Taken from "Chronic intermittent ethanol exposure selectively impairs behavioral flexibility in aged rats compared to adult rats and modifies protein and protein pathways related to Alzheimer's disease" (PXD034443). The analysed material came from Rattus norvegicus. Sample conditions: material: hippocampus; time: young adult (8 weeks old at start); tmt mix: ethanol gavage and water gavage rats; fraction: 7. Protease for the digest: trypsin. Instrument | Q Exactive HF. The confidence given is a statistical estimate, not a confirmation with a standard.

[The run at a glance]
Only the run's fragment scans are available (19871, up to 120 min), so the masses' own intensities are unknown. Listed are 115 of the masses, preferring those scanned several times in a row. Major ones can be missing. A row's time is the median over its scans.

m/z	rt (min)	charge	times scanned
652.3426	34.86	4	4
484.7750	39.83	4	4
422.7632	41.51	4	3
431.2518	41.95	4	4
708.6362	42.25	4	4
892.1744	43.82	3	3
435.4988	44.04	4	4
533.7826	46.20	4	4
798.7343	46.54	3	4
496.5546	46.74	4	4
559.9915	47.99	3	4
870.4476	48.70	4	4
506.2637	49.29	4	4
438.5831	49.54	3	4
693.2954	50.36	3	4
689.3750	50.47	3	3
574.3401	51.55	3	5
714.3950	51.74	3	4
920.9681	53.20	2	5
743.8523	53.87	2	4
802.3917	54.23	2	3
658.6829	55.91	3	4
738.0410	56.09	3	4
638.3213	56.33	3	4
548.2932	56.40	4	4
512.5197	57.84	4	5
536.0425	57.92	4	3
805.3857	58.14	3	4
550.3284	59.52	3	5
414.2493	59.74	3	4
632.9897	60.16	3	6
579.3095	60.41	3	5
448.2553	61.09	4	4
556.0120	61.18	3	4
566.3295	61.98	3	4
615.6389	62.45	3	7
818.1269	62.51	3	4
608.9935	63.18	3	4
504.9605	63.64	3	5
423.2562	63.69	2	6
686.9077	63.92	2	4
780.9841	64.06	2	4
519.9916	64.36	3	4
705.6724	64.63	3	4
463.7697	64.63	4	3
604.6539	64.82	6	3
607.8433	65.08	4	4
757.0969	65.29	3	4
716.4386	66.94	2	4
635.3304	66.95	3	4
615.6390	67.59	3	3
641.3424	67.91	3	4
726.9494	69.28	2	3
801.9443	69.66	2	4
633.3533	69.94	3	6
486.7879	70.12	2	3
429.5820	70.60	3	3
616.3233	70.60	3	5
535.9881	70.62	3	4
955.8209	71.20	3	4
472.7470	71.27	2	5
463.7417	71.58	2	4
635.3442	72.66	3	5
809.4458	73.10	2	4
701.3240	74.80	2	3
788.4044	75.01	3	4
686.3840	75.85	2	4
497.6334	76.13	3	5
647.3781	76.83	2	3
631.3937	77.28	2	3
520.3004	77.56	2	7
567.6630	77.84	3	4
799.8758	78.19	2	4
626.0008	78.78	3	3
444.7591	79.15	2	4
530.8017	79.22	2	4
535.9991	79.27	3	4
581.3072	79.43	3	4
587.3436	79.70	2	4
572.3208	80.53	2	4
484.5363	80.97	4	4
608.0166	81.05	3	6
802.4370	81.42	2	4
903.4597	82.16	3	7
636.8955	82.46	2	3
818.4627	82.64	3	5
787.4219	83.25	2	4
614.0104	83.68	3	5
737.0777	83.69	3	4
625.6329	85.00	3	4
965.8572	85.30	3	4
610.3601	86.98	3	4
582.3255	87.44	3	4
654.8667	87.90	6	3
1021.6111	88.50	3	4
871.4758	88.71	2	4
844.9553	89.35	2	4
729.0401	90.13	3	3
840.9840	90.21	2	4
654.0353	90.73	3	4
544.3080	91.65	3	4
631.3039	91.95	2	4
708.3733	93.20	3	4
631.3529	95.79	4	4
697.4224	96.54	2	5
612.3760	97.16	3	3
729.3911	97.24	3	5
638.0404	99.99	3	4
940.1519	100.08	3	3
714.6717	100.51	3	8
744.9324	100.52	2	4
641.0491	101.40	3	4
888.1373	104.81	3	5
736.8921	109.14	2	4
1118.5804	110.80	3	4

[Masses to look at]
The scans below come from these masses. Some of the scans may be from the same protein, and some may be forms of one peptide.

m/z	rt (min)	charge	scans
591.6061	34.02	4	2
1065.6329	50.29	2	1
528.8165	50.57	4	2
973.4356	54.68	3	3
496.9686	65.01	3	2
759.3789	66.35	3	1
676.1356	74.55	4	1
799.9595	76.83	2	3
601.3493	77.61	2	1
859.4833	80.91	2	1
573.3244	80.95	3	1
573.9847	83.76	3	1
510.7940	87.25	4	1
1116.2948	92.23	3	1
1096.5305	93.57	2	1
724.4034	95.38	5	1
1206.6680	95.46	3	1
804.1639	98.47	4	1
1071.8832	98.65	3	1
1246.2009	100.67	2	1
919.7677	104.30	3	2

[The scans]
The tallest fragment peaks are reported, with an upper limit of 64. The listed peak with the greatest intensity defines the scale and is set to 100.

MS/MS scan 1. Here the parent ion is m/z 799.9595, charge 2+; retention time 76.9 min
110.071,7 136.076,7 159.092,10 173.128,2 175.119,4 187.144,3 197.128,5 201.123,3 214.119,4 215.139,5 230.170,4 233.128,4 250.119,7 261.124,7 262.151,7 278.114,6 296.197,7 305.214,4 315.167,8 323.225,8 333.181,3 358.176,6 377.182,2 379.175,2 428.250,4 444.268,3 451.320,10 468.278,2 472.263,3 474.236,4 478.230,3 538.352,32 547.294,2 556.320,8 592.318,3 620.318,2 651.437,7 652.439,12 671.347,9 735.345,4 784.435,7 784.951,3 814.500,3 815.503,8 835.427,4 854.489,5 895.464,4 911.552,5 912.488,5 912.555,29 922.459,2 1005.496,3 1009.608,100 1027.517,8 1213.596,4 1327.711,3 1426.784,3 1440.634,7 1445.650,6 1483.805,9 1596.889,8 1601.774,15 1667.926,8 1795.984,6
First choice: ITVNYPPYISK(tmtpro) [99%]
From: Opioid-binding protein/cell adhesion molecule (Opcml, P32736)
Fragment matches:
- immonium Y, 136.076
- a2, 187.144
- b2-H2O, 197.128
- b2, 215.139
- b3-H2O, 296.197
- intact tag, 305.214
- b4, 428.250
- y1, 451.320
- y2, 538.352
- y3, 651.437
- y4, 814.500
- y5, 911.552

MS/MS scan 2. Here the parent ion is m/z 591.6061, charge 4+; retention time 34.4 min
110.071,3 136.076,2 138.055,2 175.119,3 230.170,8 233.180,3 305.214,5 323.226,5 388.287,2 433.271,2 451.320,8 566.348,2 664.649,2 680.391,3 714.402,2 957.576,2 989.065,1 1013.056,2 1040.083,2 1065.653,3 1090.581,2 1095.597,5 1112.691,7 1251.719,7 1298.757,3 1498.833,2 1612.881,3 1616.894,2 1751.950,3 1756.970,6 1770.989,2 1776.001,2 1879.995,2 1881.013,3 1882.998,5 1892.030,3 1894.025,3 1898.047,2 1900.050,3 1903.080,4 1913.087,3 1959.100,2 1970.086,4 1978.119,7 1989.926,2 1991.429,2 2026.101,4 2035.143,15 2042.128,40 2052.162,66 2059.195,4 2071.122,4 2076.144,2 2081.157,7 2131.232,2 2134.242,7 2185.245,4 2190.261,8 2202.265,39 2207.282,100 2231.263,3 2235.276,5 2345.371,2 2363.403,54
First choice: (tmtpro)-QK(tmtpro)AEADK(tmtpro)NDK(tmtpro) [90%]
From: Heat shock protein HSP 90-alpha (Hsp90aa1, P82995) (or a close relative)
Fragment matches:
- intact tag, 305.214
- b1, 433.271
- y1, 451.320
- y2, 566.348
- y3, 680.391
- y7²⁺, 714.402
- b4, 1065.653
- y4, 1112.691
- b6, 1251.719
- y6, 1298.757
- y8, 1498.833
- b9, 1913.087
- prec, 2363.403

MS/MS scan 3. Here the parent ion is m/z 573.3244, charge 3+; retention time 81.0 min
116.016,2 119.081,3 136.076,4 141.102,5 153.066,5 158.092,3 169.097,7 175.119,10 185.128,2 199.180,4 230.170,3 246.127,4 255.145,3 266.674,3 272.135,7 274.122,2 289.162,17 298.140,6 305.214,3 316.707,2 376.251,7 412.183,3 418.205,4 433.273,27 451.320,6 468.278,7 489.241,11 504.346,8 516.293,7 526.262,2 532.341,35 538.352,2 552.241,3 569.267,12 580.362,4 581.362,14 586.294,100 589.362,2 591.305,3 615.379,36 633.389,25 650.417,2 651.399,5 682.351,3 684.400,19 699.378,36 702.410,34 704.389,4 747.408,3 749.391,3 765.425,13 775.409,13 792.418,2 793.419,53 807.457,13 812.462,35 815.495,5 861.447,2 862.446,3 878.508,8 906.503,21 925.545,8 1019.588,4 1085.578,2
First choice: (tmtpro)-AGVTC(cam)IILPAENR [99%]
From: Lon protease homolog, mitochondrial (Lonp1, Q924S5)
Fragment matches:
- PA-CO internal, 141.102
- y1-NH3, 158.092
- PA internal, 169.097
- y1, 175.119
- C(cam)I-CO internal, 246.127
- y2-NH3, 272.135
- C(cam)I internal, 274.122
- y2, 289.162
- PAE internal, 298.140
- intact tag, 305.214
- b1, 376.251
- PAEN internal, 412.183
- y3, 418.205
- b2, 433.273
- y4, 489.241
- a3, 504.346
- b3, 532.341
- y5-NH3, 569.267
- y5, 586.294
- b4-H2O, 615.379
- b4, 633.389
- y6-NH3, 682.351
- y6, 699.378
- a5, 765.425
- b5-H2O, 775.409
- b5, 793.419
- y7, 812.462
- a6, 878.508
- b6, 906.503
- y8, 925.545
- b7, 1019.588
- y9, 1085.578

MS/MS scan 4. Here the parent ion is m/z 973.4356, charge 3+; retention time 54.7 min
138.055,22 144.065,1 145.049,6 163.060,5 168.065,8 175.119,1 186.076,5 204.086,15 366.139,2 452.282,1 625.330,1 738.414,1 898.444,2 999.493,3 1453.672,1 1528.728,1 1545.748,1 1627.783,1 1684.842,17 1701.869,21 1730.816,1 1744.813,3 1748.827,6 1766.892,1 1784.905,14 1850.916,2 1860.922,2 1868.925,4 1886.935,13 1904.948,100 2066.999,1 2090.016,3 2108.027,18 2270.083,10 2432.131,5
First choice: (tmtpro)-FN(HexNAc2Hex5)HTC(cam)LTFTTR [90%]
From: RCG59981 (Elfn2, A6HSL8)
Fragment matches:
- HexNAc fragment oxonium, 138.055
- HexNAc fragment oxonium, 144.065
- HexNAc-2H2O oxonium, 168.065
- y1, 175.119
- HexNAc-H2O oxonium, 186.076
- HexNAc oxonium, 204.086
- HexHexNAc oxonium, 366.139
- b1, 452.282
- y5, 625.330
- y6, 738.414
- y7, 898.444
- y8, 999.493
- Y0, 1701.869
- Y1, 1904.948
- Y2, 2108.027
- Y3, 2270.083
- Y4, 2432.131

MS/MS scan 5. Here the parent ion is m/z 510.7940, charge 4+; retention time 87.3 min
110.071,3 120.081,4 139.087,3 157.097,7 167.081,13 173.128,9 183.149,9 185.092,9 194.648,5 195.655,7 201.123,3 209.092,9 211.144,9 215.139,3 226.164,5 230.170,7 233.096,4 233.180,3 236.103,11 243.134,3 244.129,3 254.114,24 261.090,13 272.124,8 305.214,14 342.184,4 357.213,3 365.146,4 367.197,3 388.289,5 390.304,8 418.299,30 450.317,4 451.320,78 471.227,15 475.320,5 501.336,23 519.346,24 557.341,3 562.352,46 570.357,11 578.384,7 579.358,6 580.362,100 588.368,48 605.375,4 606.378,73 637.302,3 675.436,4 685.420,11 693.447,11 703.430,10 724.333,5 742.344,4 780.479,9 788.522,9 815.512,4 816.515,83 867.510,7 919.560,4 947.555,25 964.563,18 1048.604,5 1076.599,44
First choice: (tmtpro)-ITSPLMEPSSIEK(tmtpro) [99%]
From: Proteasome subunit alpha type-5 (Psma5, P34064)
Fragment matches:
- SP-CO internal, 157.097
- SP-H2O internal, 167.081
- SI-CO internal, 173.128
- PL-CO internal, 183.149
- SP internal, 185.092
- SI internal, 201.123
- PL internal, 211.144
- IE-CO internal, 215.139
- y1²⁺, 226.164
- ME-CO internal, 233.096
- IE internal, 243.134
- PSS-H2O internal, 254.114
- ME internal, 261.090
- PSS internal, 272.124
- intact tag, 305.214
- PLM internal, 342.184
- a1, 390.304
- b1, 418.299
- y1, 451.320
- PLME internal, 471.227
- b2-H2O, 501.336
- b2, 519.346
- y2-H2O, 562.352
- a3, 578.384
- y2, 580.362
- b3-H2O, 588.368
- b3, 606.378
- y3-H2O, 675.436
- b4-H2O, 685.420
- y3, 693.447
- b4, 703.430
- y4, 780.479
- a5, 788.522
- b5, 816.515
- y5, 867.510
- a6, 919.560
- b6, 947.555
- y6, 964.563
- a7, 1048.604
- b7, 1076.599

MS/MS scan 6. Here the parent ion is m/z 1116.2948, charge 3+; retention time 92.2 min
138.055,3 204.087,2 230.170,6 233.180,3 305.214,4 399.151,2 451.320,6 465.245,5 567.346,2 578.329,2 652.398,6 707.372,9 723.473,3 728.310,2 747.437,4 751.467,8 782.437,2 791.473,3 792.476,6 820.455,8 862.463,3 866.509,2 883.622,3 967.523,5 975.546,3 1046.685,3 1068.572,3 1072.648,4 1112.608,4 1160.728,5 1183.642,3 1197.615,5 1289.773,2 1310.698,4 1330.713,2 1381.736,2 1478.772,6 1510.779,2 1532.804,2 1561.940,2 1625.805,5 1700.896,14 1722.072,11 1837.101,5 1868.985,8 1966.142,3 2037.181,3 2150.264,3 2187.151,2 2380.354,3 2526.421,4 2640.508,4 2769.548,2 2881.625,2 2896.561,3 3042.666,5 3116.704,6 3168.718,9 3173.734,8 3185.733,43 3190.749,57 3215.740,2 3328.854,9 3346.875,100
First choice: (tmtpro)-C(cam)LELFTELAEDK(tmtpro)ENYK(tmtpro)K(tmtpro) [99%]
From: Heat shock protein HSP 90-alpha (Hsp90aa1, P82995)
Fragment matches:
- intact tag, 305.214
- y1, 451.320
- b1, 465.245
- b2, 578.329
- b3, 707.372
- b4, 820.455
- y2, 883.622
- b5, 967.523
- y3, 1046.685
- b6, 1068.572
- y4, 1160.728
- b7, 1197.615
- y5, 1289.773
- b8, 1310.698
- b9, 1381.736
- b10, 1510.779
- b11, 1625.805
- y6, 1722.072
- y7, 1837.101
- y8, 1966.142
- y9, 2037.181
- y10, 2150.264
- b13, 2187.151
- y12, 2380.354
- y14, 2640.508
- y15, 2769.548
- b16, 2896.561
- prec, 3346.875

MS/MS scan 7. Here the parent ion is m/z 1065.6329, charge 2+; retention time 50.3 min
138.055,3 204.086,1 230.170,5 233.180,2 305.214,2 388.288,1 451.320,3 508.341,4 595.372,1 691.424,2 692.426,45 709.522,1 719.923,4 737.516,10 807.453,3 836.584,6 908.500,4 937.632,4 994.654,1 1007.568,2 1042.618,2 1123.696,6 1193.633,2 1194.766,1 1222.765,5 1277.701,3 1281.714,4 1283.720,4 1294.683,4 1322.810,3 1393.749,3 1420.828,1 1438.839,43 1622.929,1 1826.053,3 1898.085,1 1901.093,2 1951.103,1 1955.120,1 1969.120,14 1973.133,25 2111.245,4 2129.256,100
First choice: (tmtpro)-K(tmtpro)VTGEVTDPSGK(tmtpro) [99%]
From: Oxysterol-binding protein (Osbp, D4A9D8)
Fragment matches:
- intact tag, 305.214
- y1, 451.320
- y2, 508.341
- y3, 595.372
- y4, 692.426
- a1, 709.522
- b8²⁺, 719.923
- b1, 737.516
- y5, 807.453
- b2, 836.584
- y6, 908.500
- b3, 937.632
- b4, 994.654
- y7, 1007.568
- b5, 1123.696
- y9, 1193.633
- a6, 1194.766
- b6, 1222.765
- y10, 1294.683
- y11, 1393.749
- b8-H2O, 1420.828
- b8, 1438.839
- b10, 1622.929

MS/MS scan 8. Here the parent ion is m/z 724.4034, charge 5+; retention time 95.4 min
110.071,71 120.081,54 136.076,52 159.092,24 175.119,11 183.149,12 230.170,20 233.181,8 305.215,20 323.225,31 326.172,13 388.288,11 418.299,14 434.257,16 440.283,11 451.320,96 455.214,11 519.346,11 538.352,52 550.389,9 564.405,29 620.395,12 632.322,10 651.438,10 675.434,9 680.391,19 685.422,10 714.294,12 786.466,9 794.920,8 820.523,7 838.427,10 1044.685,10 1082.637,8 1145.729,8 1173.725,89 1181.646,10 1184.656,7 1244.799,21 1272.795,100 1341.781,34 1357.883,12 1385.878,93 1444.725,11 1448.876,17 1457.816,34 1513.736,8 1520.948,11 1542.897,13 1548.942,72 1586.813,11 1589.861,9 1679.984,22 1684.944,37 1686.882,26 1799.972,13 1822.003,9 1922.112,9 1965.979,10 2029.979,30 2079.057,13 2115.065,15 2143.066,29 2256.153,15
First choice: (tmtpro)-K(tmtpro)HGLEVIYMIEPIDEYC(cam)VQQLK(tmtpro) [90%]
From: Heat shock protein HSP 90-alpha (Hsp90aa1, P82995)
Fragment matches:
- immonium H, 110.071
- immonium Y, 136.076
- intact tag, 305.215
- PID internal, 326.172
- y1, 451.320
- EPID internal, 455.214
- y2, 564.405
- y3-NH3, 675.434
- y4, 820.523
- b4, 1044.685
- a5, 1145.729
- b5, 1173.725
- a6, 1244.799
- b6, 1272.795
- a7, 1357.883
- b7, 1385.878
- a8, 1520.948
- b8, 1548.942
- b9, 1679.984
- b11, 1922.112

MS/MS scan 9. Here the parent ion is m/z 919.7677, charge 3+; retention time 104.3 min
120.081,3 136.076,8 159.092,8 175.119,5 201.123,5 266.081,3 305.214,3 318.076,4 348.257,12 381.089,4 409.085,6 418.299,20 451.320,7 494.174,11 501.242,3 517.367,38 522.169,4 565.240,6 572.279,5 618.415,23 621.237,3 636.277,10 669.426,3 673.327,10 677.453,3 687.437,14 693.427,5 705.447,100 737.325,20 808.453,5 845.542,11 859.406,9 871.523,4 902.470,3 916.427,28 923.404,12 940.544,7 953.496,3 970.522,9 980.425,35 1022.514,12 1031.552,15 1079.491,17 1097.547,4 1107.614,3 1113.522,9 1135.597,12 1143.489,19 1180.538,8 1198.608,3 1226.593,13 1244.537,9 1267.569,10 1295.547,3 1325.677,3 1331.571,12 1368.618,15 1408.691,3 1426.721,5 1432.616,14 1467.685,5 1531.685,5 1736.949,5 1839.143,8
First choice: (tmtpro)-LVTSPC(triox)C(cam)IVTSTYGWTANM(ox)ER [90%]
From: Heat shock protein HSP 90-alpha (Hsp90aa1, P82995)
Fragment matches:
- immonium Y, 136.076
- immonium W, 159.092
- y1, 175.119
- VT internal, 201.123
- intact tag, 305.214
- PC(triox)C(cam) internal, 409.085
- b1, 418.299
- y4-CH4SO, 501.242
- b2, 517.367
- PC(triox)C(cam)I internal, 522.169
- y4, 565.240
- y5-CH4SO, 572.279
- b3, 618.415
- PC(triox)C(cam)IV internal, 621.237
- y5, 636.277
- y6-CH4SO, 673.327
- a4, 677.453
- b4-H2O, 687.437
- b4, 705.447
- y6, 737.325
- y7-CH4SO, 859.406
- y8-CH4SO, 916.427
- y7, 923.404
- b6, 953.496
- y8, 980.425
- y9-CH4SO, 1079.491
- b7, 1113.522
- y9, 1143.489
- y10-CH4SO, 1180.538
- y10, 1244.537
- y11-CH4SO, 1267.569
- b9, 1325.677
- y11, 1331.571
- y12-CH4SO, 1368.618
- b10, 1426.721
- y12, 1432.616
- y13-CH4SO, 1467.685
- y13, 1531.685

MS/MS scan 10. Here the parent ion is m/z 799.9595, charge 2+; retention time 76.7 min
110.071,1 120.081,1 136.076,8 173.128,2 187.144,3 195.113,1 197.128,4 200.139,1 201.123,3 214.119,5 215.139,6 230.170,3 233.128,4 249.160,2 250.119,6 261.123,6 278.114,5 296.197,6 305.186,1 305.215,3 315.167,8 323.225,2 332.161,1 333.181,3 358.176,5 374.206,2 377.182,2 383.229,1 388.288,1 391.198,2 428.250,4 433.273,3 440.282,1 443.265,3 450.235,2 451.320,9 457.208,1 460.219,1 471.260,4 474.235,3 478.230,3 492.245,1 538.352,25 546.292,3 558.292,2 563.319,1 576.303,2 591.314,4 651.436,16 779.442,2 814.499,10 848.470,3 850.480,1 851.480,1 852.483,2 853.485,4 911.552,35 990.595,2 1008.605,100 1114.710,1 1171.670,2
Same precursor as scan 1 and at about the same time. Shared peaks include scan 1's b2, b4, y1, y2, y3, y4 and y5.
First choice: ITVNYPPYISK(tmtpro) [99%]
From: Opioid-binding protein/cell adhesion molecule (Opcml, P32736)
Fragment matches:
- immonium Y, 136.076
- TV-CO internal, 173.128
- a2, 187.144
- PP internal, 195.113
- b2-H2O, 197.128
- TV internal, 201.123
- VN internal, 214.119
- b2, 215.139
- YP-CO internal, 233.128
- NY-CO internal, 250.119
- YP internal, 261.123
- NY internal, 278.114
- b3-H2O, 296.197
- intact tag, 305.215
- TVN internal, 315.167
- YPP internal, 358.176
- PYI internal, 374.206
- VNY internal, 377.182
- b4, 428.250
- y1, 451.320
- PPYI internal, 471.260
- VNYP internal, 474.235
- TVNY internal, 478.230
- y2, 538.352
- PPYIS internal, 558.292
- a5, 563.319
- b5, 591.314
- y3, 651.436
- y4, 814.499
- y5, 911.552
- y6-H2O, 990.595
- y6, 1008.605
- y7, 1171.670

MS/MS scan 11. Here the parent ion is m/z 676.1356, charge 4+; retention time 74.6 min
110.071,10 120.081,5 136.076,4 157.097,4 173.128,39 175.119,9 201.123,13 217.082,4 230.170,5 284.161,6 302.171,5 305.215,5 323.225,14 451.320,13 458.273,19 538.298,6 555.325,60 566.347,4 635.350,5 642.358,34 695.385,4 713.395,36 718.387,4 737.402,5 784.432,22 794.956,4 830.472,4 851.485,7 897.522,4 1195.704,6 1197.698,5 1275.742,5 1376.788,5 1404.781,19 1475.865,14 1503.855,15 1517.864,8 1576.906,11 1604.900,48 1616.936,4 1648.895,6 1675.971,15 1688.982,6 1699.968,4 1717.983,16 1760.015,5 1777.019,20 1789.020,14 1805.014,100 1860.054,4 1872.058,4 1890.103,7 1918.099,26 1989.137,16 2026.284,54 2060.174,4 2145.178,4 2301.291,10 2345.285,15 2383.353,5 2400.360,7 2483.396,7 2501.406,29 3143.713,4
First choice: (tmtpro)-TVTVGVEYRPVVAELAASPPSVR [90%]
From: Intercellular adhesion molecule 5 (Icam5, D4A435)
Fragment matches:
- immonium Y, 136.076
- VG internal, 157.097
- VT-CO internal, 173.128
- y1, 175.119
- VT internal, 201.123
- PSV internal, 284.161
- intact tag, 305.215
- y4, 458.273
- y5-NH3, 538.298
- y5, 555.325
- y6, 642.358
- y7-H2O, 695.385
- y7, 713.395
- y8, 784.432
- y9, 897.522
- b13, 1675.971
- a14, 1777.019
- b14, 1805.014
- a15, 1890.103
- b15, 1918.099
- b16, 1989.137
- b17, 2060.174

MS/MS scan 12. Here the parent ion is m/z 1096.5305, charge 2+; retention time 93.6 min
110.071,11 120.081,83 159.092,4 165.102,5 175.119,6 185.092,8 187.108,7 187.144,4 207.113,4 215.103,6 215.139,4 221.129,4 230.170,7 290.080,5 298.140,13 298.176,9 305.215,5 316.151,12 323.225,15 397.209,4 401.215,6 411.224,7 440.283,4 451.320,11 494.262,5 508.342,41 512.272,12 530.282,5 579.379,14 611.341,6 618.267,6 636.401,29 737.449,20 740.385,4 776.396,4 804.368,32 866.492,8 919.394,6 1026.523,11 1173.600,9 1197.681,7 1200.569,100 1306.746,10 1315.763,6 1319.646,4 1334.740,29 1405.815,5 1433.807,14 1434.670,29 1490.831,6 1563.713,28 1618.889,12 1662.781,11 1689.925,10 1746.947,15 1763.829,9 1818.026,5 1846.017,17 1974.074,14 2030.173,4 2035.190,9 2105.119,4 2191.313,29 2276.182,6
First choice: DVTLTVEYAPALDSVGC(cam)PER [99%]
From: Intercellular adhesion molecule 5 (Icam5, D4A435)
Fragment matches:
- y1, 175.119
- a2, 187.108
- b2, 215.103
- b3-H2O, 298.140
- b3, 316.151
- PALD internal, 397.209
- y3, 401.215
- b4-H2O, 411.224
- b5-H2O, 512.272
- b5, 530.282
- b6-H2O, 611.341
- y5, 618.267
- b7-H2O, 740.385
- y7, 804.368
- y8, 919.394
- y11, 1200.569
- y13, 1434.670
- y14, 1563.713
- y15, 1662.781
- y16, 1763.829

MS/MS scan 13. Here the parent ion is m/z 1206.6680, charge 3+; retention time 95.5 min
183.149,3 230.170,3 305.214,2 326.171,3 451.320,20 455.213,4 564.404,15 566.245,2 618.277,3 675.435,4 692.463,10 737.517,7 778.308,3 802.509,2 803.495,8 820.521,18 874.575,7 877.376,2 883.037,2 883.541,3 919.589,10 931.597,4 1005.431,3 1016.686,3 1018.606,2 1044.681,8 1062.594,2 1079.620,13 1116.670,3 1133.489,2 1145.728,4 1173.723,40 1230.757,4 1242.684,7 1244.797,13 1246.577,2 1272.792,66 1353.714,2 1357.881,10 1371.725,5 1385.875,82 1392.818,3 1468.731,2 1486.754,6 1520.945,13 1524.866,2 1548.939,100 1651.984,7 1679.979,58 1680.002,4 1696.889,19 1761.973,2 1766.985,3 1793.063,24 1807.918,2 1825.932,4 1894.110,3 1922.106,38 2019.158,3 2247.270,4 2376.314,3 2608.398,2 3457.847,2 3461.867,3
The same neutral mass as scan 8, at another charge and at about the same time. Recurring here: scan 8's b6, b7, b8, b9, b11, y1, y2 and y4.
First choice: (tmtpro)-K(tmtpro)HGLEVIYMIEPIDEYC(cam)VQQLK(tmtpro) [99%]
From: Heat shock protein HSP 90-alpha (Hsp90aa1, P82995)
Fragment matches:
- intact tag, 305.214
- PID internal, 326.171
- y1, 451.320
- EPID internal, 455.213
- y2, 564.404
- PIDEY internal, 618.277
- y3-NH3, 675.435
- y3, 692.463
- b1, 737.517
- PIDEYC(cam) internal, 778.308
- y4-H2O, 802.509
- y4-NH3, 803.495
- y4, 820.521
- b2, 874.575
- y5, 919.589
- b3, 931.597
- a4, 1016.686
- b4, 1044.681
- y6-NH3, 1062.594
- y6, 1079.620
- a5, 1145.728
- b5, 1173.723
- y7, 1242.684
- a6, 1244.797
- b6, 1272.792
- y8-H2O, 1353.714
- a7, 1357.881
- y8, 1371.725
- b7, 1385.875
- y9-H2O, 1468.731
- y9, 1486.754
- a8, 1520.945
- b8, 1548.939
- a9, 1651.984
- b9, 1679.979
- y11, 1696.889
- b10, 1793.063
- y12-H2O, 1807.918
- y12, 1825.932
- a11, 1894.110
- b11, 1922.106
- b12, 2019.158
- b14, 2247.270
- b15, 2376.314

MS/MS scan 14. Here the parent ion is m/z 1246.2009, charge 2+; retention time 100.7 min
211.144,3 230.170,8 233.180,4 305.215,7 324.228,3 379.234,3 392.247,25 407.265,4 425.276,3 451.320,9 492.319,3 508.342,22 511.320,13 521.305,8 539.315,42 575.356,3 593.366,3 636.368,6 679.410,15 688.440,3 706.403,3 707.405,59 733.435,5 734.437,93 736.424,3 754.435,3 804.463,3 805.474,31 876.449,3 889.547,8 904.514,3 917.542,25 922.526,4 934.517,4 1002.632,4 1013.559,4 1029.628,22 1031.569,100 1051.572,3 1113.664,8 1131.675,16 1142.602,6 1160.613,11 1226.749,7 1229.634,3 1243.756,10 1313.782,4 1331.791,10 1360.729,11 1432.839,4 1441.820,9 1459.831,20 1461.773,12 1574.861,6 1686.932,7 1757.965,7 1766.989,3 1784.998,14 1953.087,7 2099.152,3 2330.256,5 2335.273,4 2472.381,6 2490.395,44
First choice: (tmtpro)-SFPAPLLTLSEPEAPEGK(tmtpro) [99%]
From: Intercellular adhesion molecule 5 (Icam5, D4A435)
Fragment matches:
- PL internal, 211.144
- intact tag, 305.215
- PLL internal, 324.228
- PAPL internal, 379.234
- b1, 392.247
- PLLT internal, 425.276
- y1, 451.320
- PAPLL internal, 492.319
- y2, 508.342
- a2, 511.320
- b2-H2O, 521.305
- b2, 539.315
- PAPLLT internal, 593.366
- b3, 636.368
- a4, 679.410
- b4, 707.405
- y4, 734.437
- b5, 804.463
- y5, 805.474
- a6, 889.547
- b6, 917.542
- y6, 934.517
- y7-H2O, 1013.559
- y7, 1031.569
- b8-H2O, 1113.664
- b8, 1131.675
- y8-H2O, 1142.602
- y8, 1160.613
- b9-H2O, 1226.749
- y9-H2O, 1229.634
- b10-H2O, 1313.782
- b10, 1331.791
- y10, 1360.729
- y11, 1461.773
- y12, 1574.861
- b13, 1686.932
- b14, 1757.965
- y14-H2O, 1766.989
- y14, 1784.998
- y16, 1953.087

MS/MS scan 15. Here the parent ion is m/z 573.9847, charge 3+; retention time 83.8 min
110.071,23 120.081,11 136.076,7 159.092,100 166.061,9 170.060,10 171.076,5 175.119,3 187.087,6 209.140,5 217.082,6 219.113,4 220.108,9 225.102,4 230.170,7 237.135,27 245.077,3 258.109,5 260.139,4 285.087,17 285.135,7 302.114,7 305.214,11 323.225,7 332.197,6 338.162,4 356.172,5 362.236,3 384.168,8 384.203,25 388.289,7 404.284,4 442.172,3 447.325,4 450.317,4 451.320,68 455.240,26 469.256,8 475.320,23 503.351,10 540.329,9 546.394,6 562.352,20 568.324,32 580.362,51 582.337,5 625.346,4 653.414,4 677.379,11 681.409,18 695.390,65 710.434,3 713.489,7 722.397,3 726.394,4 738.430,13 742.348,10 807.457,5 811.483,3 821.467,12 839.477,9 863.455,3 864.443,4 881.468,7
First choice: VHFALLGTWDEK(tmtpro) [99%]
From: Oxysterol-binding protein (Osbp, D4A9D8)
Fragment matches:
- immonium H, 110.071
- immonium F, 120.081
- immonium W, 159.092
- a2, 209.140
- DE-CO internal, 217.082
- FA internal, 219.113
- b2, 237.135
- DE internal, 245.077
- HF internal, 285.135
- WD internal, 302.114
- intact tag, 305.214
- FAL internal, 332.197
- HFA internal, 356.172
- b3, 384.203
- y1, 451.320
- b4, 455.240
- HFAL internal, 469.256
- a5, 540.329
- y2-H2O, 562.352
- b5, 568.324
- y2, 580.362
- a6, 653.414
- y3-H2O, 677.379
- b6, 681.409
- y3, 695.390
- a7, 710.434
- b7, 738.430
- a8, 811.483
- b8-H2O, 821.467
- b8, 839.477
- y4-H2O, 863.455
- y4-NH3, 864.443
- y4, 881.468

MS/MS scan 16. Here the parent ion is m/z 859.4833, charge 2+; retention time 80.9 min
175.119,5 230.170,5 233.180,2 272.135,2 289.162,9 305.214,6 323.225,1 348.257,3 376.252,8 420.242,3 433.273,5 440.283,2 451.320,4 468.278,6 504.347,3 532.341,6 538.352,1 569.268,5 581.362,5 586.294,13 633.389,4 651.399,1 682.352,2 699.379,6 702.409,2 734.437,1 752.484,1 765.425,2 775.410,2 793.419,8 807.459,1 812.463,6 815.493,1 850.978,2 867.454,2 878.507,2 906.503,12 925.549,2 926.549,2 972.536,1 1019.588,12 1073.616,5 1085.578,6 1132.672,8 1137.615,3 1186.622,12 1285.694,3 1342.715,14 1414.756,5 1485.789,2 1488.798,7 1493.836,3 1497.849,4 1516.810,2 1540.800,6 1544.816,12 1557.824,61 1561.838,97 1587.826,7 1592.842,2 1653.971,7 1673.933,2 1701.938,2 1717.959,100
Same neutral mass as scan 3, in a different charge state and at about the same time. Shared peaks include that scan's b7, y1, y2, y5, y6, y7, y8 and y9.
First choice: (tmtpro)-AGVTC(cam)IILPAENR [99%]
From: Lon protease homolog, mitochondrial (Lonp1, Q924S5)
Fragment matches:
- y1, 175.119
- y2-NH3, 272.135
- y2, 289.162
- intact tag, 305.214
- a1, 348.257
- b1, 376.252
- b2, 433.273
- a3, 504.347
- b3, 532.341
- y5-NH3, 569.268
- y5, 586.294
- b4, 633.389
- y6-NH3, 682.352
- y6, 699.379
- a5, 765.425
- b5-H2O, 775.410
- b5, 793.419
- y7, 812.463
- a6, 878.507
- b6, 906.503
- y8, 925.549
- y8 iso1, 926.549
- b7, 1019.588
- y9, 1085.578
- b8, 1132.672
- y10, 1186.622
- y11, 1285.694
- y12, 1342.715
- prec, 1717.959

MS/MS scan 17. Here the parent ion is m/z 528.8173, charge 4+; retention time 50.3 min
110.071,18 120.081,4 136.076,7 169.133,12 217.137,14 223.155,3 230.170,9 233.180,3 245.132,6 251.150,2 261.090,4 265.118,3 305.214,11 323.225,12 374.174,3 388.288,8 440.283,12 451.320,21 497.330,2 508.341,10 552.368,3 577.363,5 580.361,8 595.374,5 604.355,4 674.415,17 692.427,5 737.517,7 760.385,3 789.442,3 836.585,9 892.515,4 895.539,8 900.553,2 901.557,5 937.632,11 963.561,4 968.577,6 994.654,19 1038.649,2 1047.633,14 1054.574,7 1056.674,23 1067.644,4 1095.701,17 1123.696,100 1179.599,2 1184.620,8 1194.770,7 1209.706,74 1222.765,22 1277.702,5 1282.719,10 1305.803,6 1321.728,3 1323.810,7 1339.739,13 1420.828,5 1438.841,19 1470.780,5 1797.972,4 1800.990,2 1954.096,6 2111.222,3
Compared with scan 7, this peptide measures about 18.01 Da lighter. Shared peaks include that scan's b3, b4, b5, b6, y1, y2, y3 and y4. Shifted by that mass: scan 7's b8 to 1420.828, y5 to 789.442.
First choice: (tmtpro)-K(tmtpro)VTGEVTD(-h2o)PSGK(tmtpro) [50%] / (tmtpro)-K(tmtpro)VTGEVTDPS(-h2o)GK(tmtpro) [30%] / something else [20%]
The fragments leave the site open.
From: Oxysterol-binding protein (Osbp, D4A9D8), if the peptide is right
Fragment matches under the best match:
- intact tag, 305.214
- y1, 451.320
- y2, 508.341
- y3-H2O, 577.363
- y3, 595.374
- y4-H2O, 674.415
- y4, 692.427
- b1, 737.517
- y5, 789.442
- b2, 836.585
- b3, 937.632
- b4, 994.654
- a5, 1095.701
- b5, 1123.696
- a6, 1194.770
- b6, 1222.765
- b7-H2O, 1305.803
- b7, 1323.810
- b8, 1420.828

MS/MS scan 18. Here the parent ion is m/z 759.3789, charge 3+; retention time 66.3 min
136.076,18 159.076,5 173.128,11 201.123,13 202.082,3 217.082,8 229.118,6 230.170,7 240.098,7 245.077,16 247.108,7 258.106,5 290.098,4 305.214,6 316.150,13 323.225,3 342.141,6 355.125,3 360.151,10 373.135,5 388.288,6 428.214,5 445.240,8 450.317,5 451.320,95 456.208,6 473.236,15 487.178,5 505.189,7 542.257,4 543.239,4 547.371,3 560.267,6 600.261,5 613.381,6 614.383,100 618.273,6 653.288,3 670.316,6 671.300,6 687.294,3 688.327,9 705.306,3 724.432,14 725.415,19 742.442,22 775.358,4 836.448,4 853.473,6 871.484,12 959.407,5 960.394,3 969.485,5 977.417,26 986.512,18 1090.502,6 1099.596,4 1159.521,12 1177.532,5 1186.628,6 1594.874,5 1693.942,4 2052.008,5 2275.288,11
First choice: TGSNISGASSDISLDEQYK(tmtpro) [99%]
From: Oxysterol-binding protein (Osbp, D4A9D8)
Fragment matches:
- immonium Y, 136.076
- b2, 159.076
- IS-CO internal, 173.128
- IS internal, 201.123
- SN internal, 202.082
- DE-CO internal, 217.082
- DI internal, 229.118
- EQ-H2O internal, 240.098
- DE internal, 245.077
- EQ internal, 258.106
- SSD internal, 290.098
- intact tag, 305.214
- SDI internal, 316.150
- b4-H2O, 342.141
- DEQ-H2O internal, 355.125
- b4, 360.151
- DEQ internal, 373.135
- a5, 445.240
- y1, 451.320
- b5-NH3, 456.208
- b5, 473.236
- b6-H2O, 542.257
- b6-NH3, 543.239
- b6, 560.267
- b7-NH3, 600.261
- y2, 614.383
- b8-H2O, 670.316
- b8-NH3, 671.300
- b8, 688.327
- y3-H2O, 724.432
- y3-NH3, 725.415
- y3, 742.442
- b9, 775.358
- y4-H2O, 853.473
- y4, 871.484
- b11-H2O, 959.407
- b11-NH3, 960.394
- y5-NH3, 969.485
- b11, 977.417
- y5, 986.512
- b12, 1090.502
- y6, 1099.596
- b13-H2O, 1159.521
- b13, 1177.532
- y7, 1186.628

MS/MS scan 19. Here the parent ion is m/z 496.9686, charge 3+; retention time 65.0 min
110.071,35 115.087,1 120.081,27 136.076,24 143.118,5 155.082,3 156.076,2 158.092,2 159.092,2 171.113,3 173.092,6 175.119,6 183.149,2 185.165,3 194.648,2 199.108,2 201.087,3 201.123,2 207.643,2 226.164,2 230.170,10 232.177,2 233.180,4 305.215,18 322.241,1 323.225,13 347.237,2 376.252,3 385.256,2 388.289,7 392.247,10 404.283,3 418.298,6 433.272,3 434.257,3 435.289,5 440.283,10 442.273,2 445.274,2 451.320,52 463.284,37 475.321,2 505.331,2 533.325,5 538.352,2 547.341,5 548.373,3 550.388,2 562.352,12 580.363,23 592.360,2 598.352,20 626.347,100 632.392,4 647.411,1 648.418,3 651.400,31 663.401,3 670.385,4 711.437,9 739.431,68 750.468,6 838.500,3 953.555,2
First choice: (tmtpro)-SAYLVAEK(tmtpro) [99%]
From: Heat shock protein HSP 90-alpha (Hsp90aa1, P82995) (or a close relative)
Fragment matches:
- immonium Y, 136.076
- VA-CO internal, 143.118
- VA internal, 171.113
- AE-CO internal, 173.092
- AE internal, 201.087
- y1²⁺, 226.164
- intact tag, 305.215
- b1, 392.247
- a2, 435.289
- b2-H2O, 445.274
- y1, 451.320
- b2, 463.284
- y2-H2O, 562.352
- y2, 580.363
- a3, 598.352
- b3, 626.347
- y3, 651.400
- a4, 711.437
- b4, 739.431
- y4, 750.468
- b5, 838.500

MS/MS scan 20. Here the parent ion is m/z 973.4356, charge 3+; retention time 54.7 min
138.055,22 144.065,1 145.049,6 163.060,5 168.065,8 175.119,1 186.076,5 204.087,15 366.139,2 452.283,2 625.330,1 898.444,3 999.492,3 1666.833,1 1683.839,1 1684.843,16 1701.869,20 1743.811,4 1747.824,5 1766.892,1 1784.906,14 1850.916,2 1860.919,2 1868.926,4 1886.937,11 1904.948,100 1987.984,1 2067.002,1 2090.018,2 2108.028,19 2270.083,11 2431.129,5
First choice: (tmtpro)-FN(HexNAc2Hex5)HTC(cam)LTFTTR [90%]
From: RCG59981 (Elfn2, A6HSL8)
Fragment matches:
- HexNAc fragment oxonium, 138.055
- HexNAc fragment oxonium, 144.065
- HexNAc-2H2O oxonium, 168.065
- y1, 175.119
- HexNAc-H2O oxonium, 186.076
- HexNAc oxonium, 204.087
- HexHexNAc oxonium, 366.139
- b1, 452.283
- y5, 625.330
- y7, 898.444
- y8, 999.492
- Y0, 1701.869
- Y1, 1904.948
- Y2, 2108.028
- Y3, 2270.083

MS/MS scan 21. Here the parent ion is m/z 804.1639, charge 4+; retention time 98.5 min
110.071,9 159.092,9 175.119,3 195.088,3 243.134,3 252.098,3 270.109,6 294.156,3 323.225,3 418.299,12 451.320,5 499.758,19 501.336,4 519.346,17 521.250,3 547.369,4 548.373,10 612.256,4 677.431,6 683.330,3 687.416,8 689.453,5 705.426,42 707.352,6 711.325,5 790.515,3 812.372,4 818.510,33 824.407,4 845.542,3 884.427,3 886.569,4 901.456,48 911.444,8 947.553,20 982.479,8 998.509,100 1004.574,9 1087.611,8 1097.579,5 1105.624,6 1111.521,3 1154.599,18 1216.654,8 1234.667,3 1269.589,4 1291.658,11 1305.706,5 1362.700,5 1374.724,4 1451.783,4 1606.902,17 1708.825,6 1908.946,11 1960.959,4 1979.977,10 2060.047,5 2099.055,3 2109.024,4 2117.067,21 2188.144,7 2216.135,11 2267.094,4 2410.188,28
First choice: (tmtpro)-ITWLEGTEASLSC(cam)VAHGVPPPSVSC(cam)VR [99%]
From: Intercellular adhesion molecule 5 (Icam5, D4A435)
Fragment matches:
- immonium H, 110.071
- immonium W, 159.092
- y1, 175.119
- HG internal, 195.088
- LE internal, 243.134
- HGV internal, 294.156
- b1, 418.299
- y9²⁺, 499.758
- b2-H2O, 501.336
- b2, 519.346
- y4, 521.250
- a3, 677.431
- b3-H2O, 687.416
- b3, 705.426
- y6, 707.352
- a4, 790.515
- b4, 818.510
- y8-NH3, 884.427
- y8, 901.456
- b5, 947.553
- y9, 998.509
- b6, 1004.574
- b7-H2O, 1087.611
- y10, 1097.579
- b7, 1105.624
- y11, 1154.599
- b8-H2O, 1216.654
- b8, 1234.667
- y12, 1291.658
- b9, 1305.706
- y13, 1362.700
- b10-H2O, 1374.724
- y16, 1708.825
- y18, 1908.946
- y19, 1979.977
- b16, 2060.047
- b17-H2O, 2099.055
- y20, 2109.024
- b17, 2117.067
- a18, 2188.144
- b18, 2216.135
- y22, 2267.094

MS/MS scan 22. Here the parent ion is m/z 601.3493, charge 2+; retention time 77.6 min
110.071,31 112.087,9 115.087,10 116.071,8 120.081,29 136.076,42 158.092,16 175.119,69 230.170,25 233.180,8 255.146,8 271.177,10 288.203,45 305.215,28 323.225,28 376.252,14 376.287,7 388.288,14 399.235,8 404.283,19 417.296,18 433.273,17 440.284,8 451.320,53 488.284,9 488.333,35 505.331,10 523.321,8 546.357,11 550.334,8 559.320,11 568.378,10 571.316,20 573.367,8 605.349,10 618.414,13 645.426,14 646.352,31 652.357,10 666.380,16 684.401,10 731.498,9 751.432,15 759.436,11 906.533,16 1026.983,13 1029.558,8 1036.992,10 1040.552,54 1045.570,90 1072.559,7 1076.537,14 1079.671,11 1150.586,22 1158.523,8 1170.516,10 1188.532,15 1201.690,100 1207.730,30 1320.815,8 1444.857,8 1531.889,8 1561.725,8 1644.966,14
First choice: (tmtpro)-AFEVYIR [99%]
From: Intercellular adhesion molecule 2 (Icam2, F7F7V6)
Fragment matches:
- immonium R-NH3, 112.087
- immonium F, 120.081
- immonium Y, 136.076
- y1-NH3, 158.092
- y1, 175.119
- y2-NH3, 271.177
- y2, 288.203
- intact tag, 305.215
- b1, 376.252
- b2, 523.321
- y4, 550.334
- b3, 652.357
- b4, 751.432
- prec, 1201.690

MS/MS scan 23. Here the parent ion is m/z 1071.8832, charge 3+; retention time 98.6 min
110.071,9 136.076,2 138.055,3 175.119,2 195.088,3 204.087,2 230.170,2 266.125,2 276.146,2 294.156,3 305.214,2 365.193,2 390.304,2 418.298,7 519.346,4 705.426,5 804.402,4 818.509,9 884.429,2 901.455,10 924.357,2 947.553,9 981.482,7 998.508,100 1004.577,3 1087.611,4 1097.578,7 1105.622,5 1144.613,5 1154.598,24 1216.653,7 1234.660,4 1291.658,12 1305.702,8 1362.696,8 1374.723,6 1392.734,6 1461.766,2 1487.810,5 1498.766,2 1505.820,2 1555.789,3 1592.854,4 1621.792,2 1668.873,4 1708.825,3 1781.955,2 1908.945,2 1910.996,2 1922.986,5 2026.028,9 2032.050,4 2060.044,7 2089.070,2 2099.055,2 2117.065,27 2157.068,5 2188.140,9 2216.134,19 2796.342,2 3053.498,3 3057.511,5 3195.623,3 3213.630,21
Same neutral mass as scan 21, at another charge and at about the same time. The peaks in common include that scan's y8, y9, y10, y11, y12, y13, y16 and y18.
First choice: (tmtpro)-ITWLEGTEASLSC(cam)VAHGVPPPSVSC(cam)VR [99%]
From: Intercellular adhesion molecule 5 (Icam5, D4A435)
Fragment matches:
- immonium H, 110.071
- y1, 175.119
- HG internal, 195.088
- AHG internal, 266.125
- HGV internal, 294.156
- intact tag, 305.214
- VAHG internal, 365.193
- a1, 390.304
- b1, 418.298
- b2, 519.346
- b3, 705.426
- y7, 804.402
- b4, 818.509
- y8-NH3, 884.429
- y8, 901.455
- b5, 947.553
- y9-NH3, 981.482
- y9, 998.508
- b6, 1004.577
- b7-H2O, 1087.611
- y10, 1097.578
- b7, 1105.622
- y11, 1154.598
- b8-H2O, 1216.653
- b8, 1234.660
- y12, 1291.658
- b9, 1305.702
- y13, 1362.696
- b10-H2O, 1374.723
- b10, 1392.734
- y14, 1461.766
- b11-H2O, 1487.810
- b11, 1505.820
- b12, 1592.854
- y15, 1621.792
- y16, 1708.825
- y18, 1908.945
- b15, 1922.986
- a16, 2032.050
- b16, 2060.044
- a17, 2089.070
- b17-H2O, 2099.055
- b17, 2117.065
- a18, 2188.140
- b18, 2216.134
- y26, 2796.342
- prec, 3213.630

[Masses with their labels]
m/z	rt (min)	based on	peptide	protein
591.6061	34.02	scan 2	(tmtpro)-QK(tmtpro)AEADK(tmtpro)NDK(tmtpro)	Hsp90aa1 (or a close relative)
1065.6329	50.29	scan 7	(tmtpro)-K(tmtpro)VTGEVTDPSGK(tmtpro)	Osbp
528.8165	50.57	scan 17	(tmtpro)-K(tmtpro)VTGEVTD(-h2o)PSGK(tmtpro) (uncertain)	Osbp, if the peptide is right
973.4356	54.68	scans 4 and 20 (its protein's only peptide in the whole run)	(tmtpro)-FN(HexNAc2Hex5)HTC(cam)LTFTTR	Elfn2 (rests on one peptide)
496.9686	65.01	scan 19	(tmtpro)-SAYLVAEK(tmtpro)	Hsp90aa1 (or a close relative)
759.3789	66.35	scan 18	TGSNISGASSDISLDEQYK(tmtpro)	Osbp
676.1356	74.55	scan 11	(tmtpro)-TVTVGVEYRPVVAELAASPPSVR	Icam5
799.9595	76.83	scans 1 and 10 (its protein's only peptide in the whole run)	ITVNYPPYISK(tmtpro)	Opcml (rests on one peptide)
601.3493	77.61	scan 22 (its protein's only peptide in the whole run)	(tmtpro)-AFEVYIR	Icam2 (rests on one peptide)
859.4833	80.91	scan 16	(tmtpro)-AGVTC(cam)IILPAENR	Lonp1
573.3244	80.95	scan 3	(tmtpro)-AGVTC(cam)IILPAENR	Lonp1
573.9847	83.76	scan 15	VHFALLGTWDEK(tmtpro)	Osbp
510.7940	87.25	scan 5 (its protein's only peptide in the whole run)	(tmtpro)-ITSPLMEPSSIEK(tmtpro)	Psma5 (rests on one peptide)
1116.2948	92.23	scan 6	(tmtpro)-C(cam)LELFTELAEDK(tmtpro)ENYK(tmtpro)K(tmtpro)	Hsp90aa1
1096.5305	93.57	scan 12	DVTLTVEYAPALDSVGC(cam)PER	Icam5
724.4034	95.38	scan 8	(tmtpro)-K(tmtpro)HGLEVIYMIEPIDEYC(cam)VQQLK(tmtpro)	Hsp90aa1
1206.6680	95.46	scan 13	(tmtpro)-K(tmtpro)HGLEVIYMIEPIDEYC(cam)VQQLK(tmtpro)	Hsp90aa1
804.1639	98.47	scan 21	(tmtpro)-ITWLEGTEASLSC(cam)VAHGVPPPSVSC(cam)VR	Icam5
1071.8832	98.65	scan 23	(tmtpro)-ITWLEGTEASLSC(cam)VAHGVPPPSVSC(cam)VR	Icam5
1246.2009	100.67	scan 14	(tmtpro)-SFPAPLLTLSEPEAPEGK(tmtpro)	Icam5
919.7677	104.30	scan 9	(tmtpro)-LVTSPC(triox)C(cam)IVTSTYGWTANM(ox)ER	Hsp90aa1

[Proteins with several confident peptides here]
- Scans 2, 6, 8, 9, 13 and 19: 5 peptides of Heat shock protein HSP 90-alpha (Hsp90aa1, P82995). These scans cover residues 140-147, 421-437, 514-535, 593-613 and 649-658 of its 733 residues. 2 of the peptides could also come from a close relative.
- Scans 7, 15 and 18: 3 peptides of Oxysterol-binding protein (Osbp, D4A9D8). These scans cover residues 375-393 and 624-647 of its 805 residues. Scan 17 may belong here too.
- Scans 11, 12, 14, 21 and 23: 4 peptides of Intercellular adhesion molecule 5 (Icam5, D4A435). These scans cover residues 321-338, 482-528 and 736-758 of its 917 residues.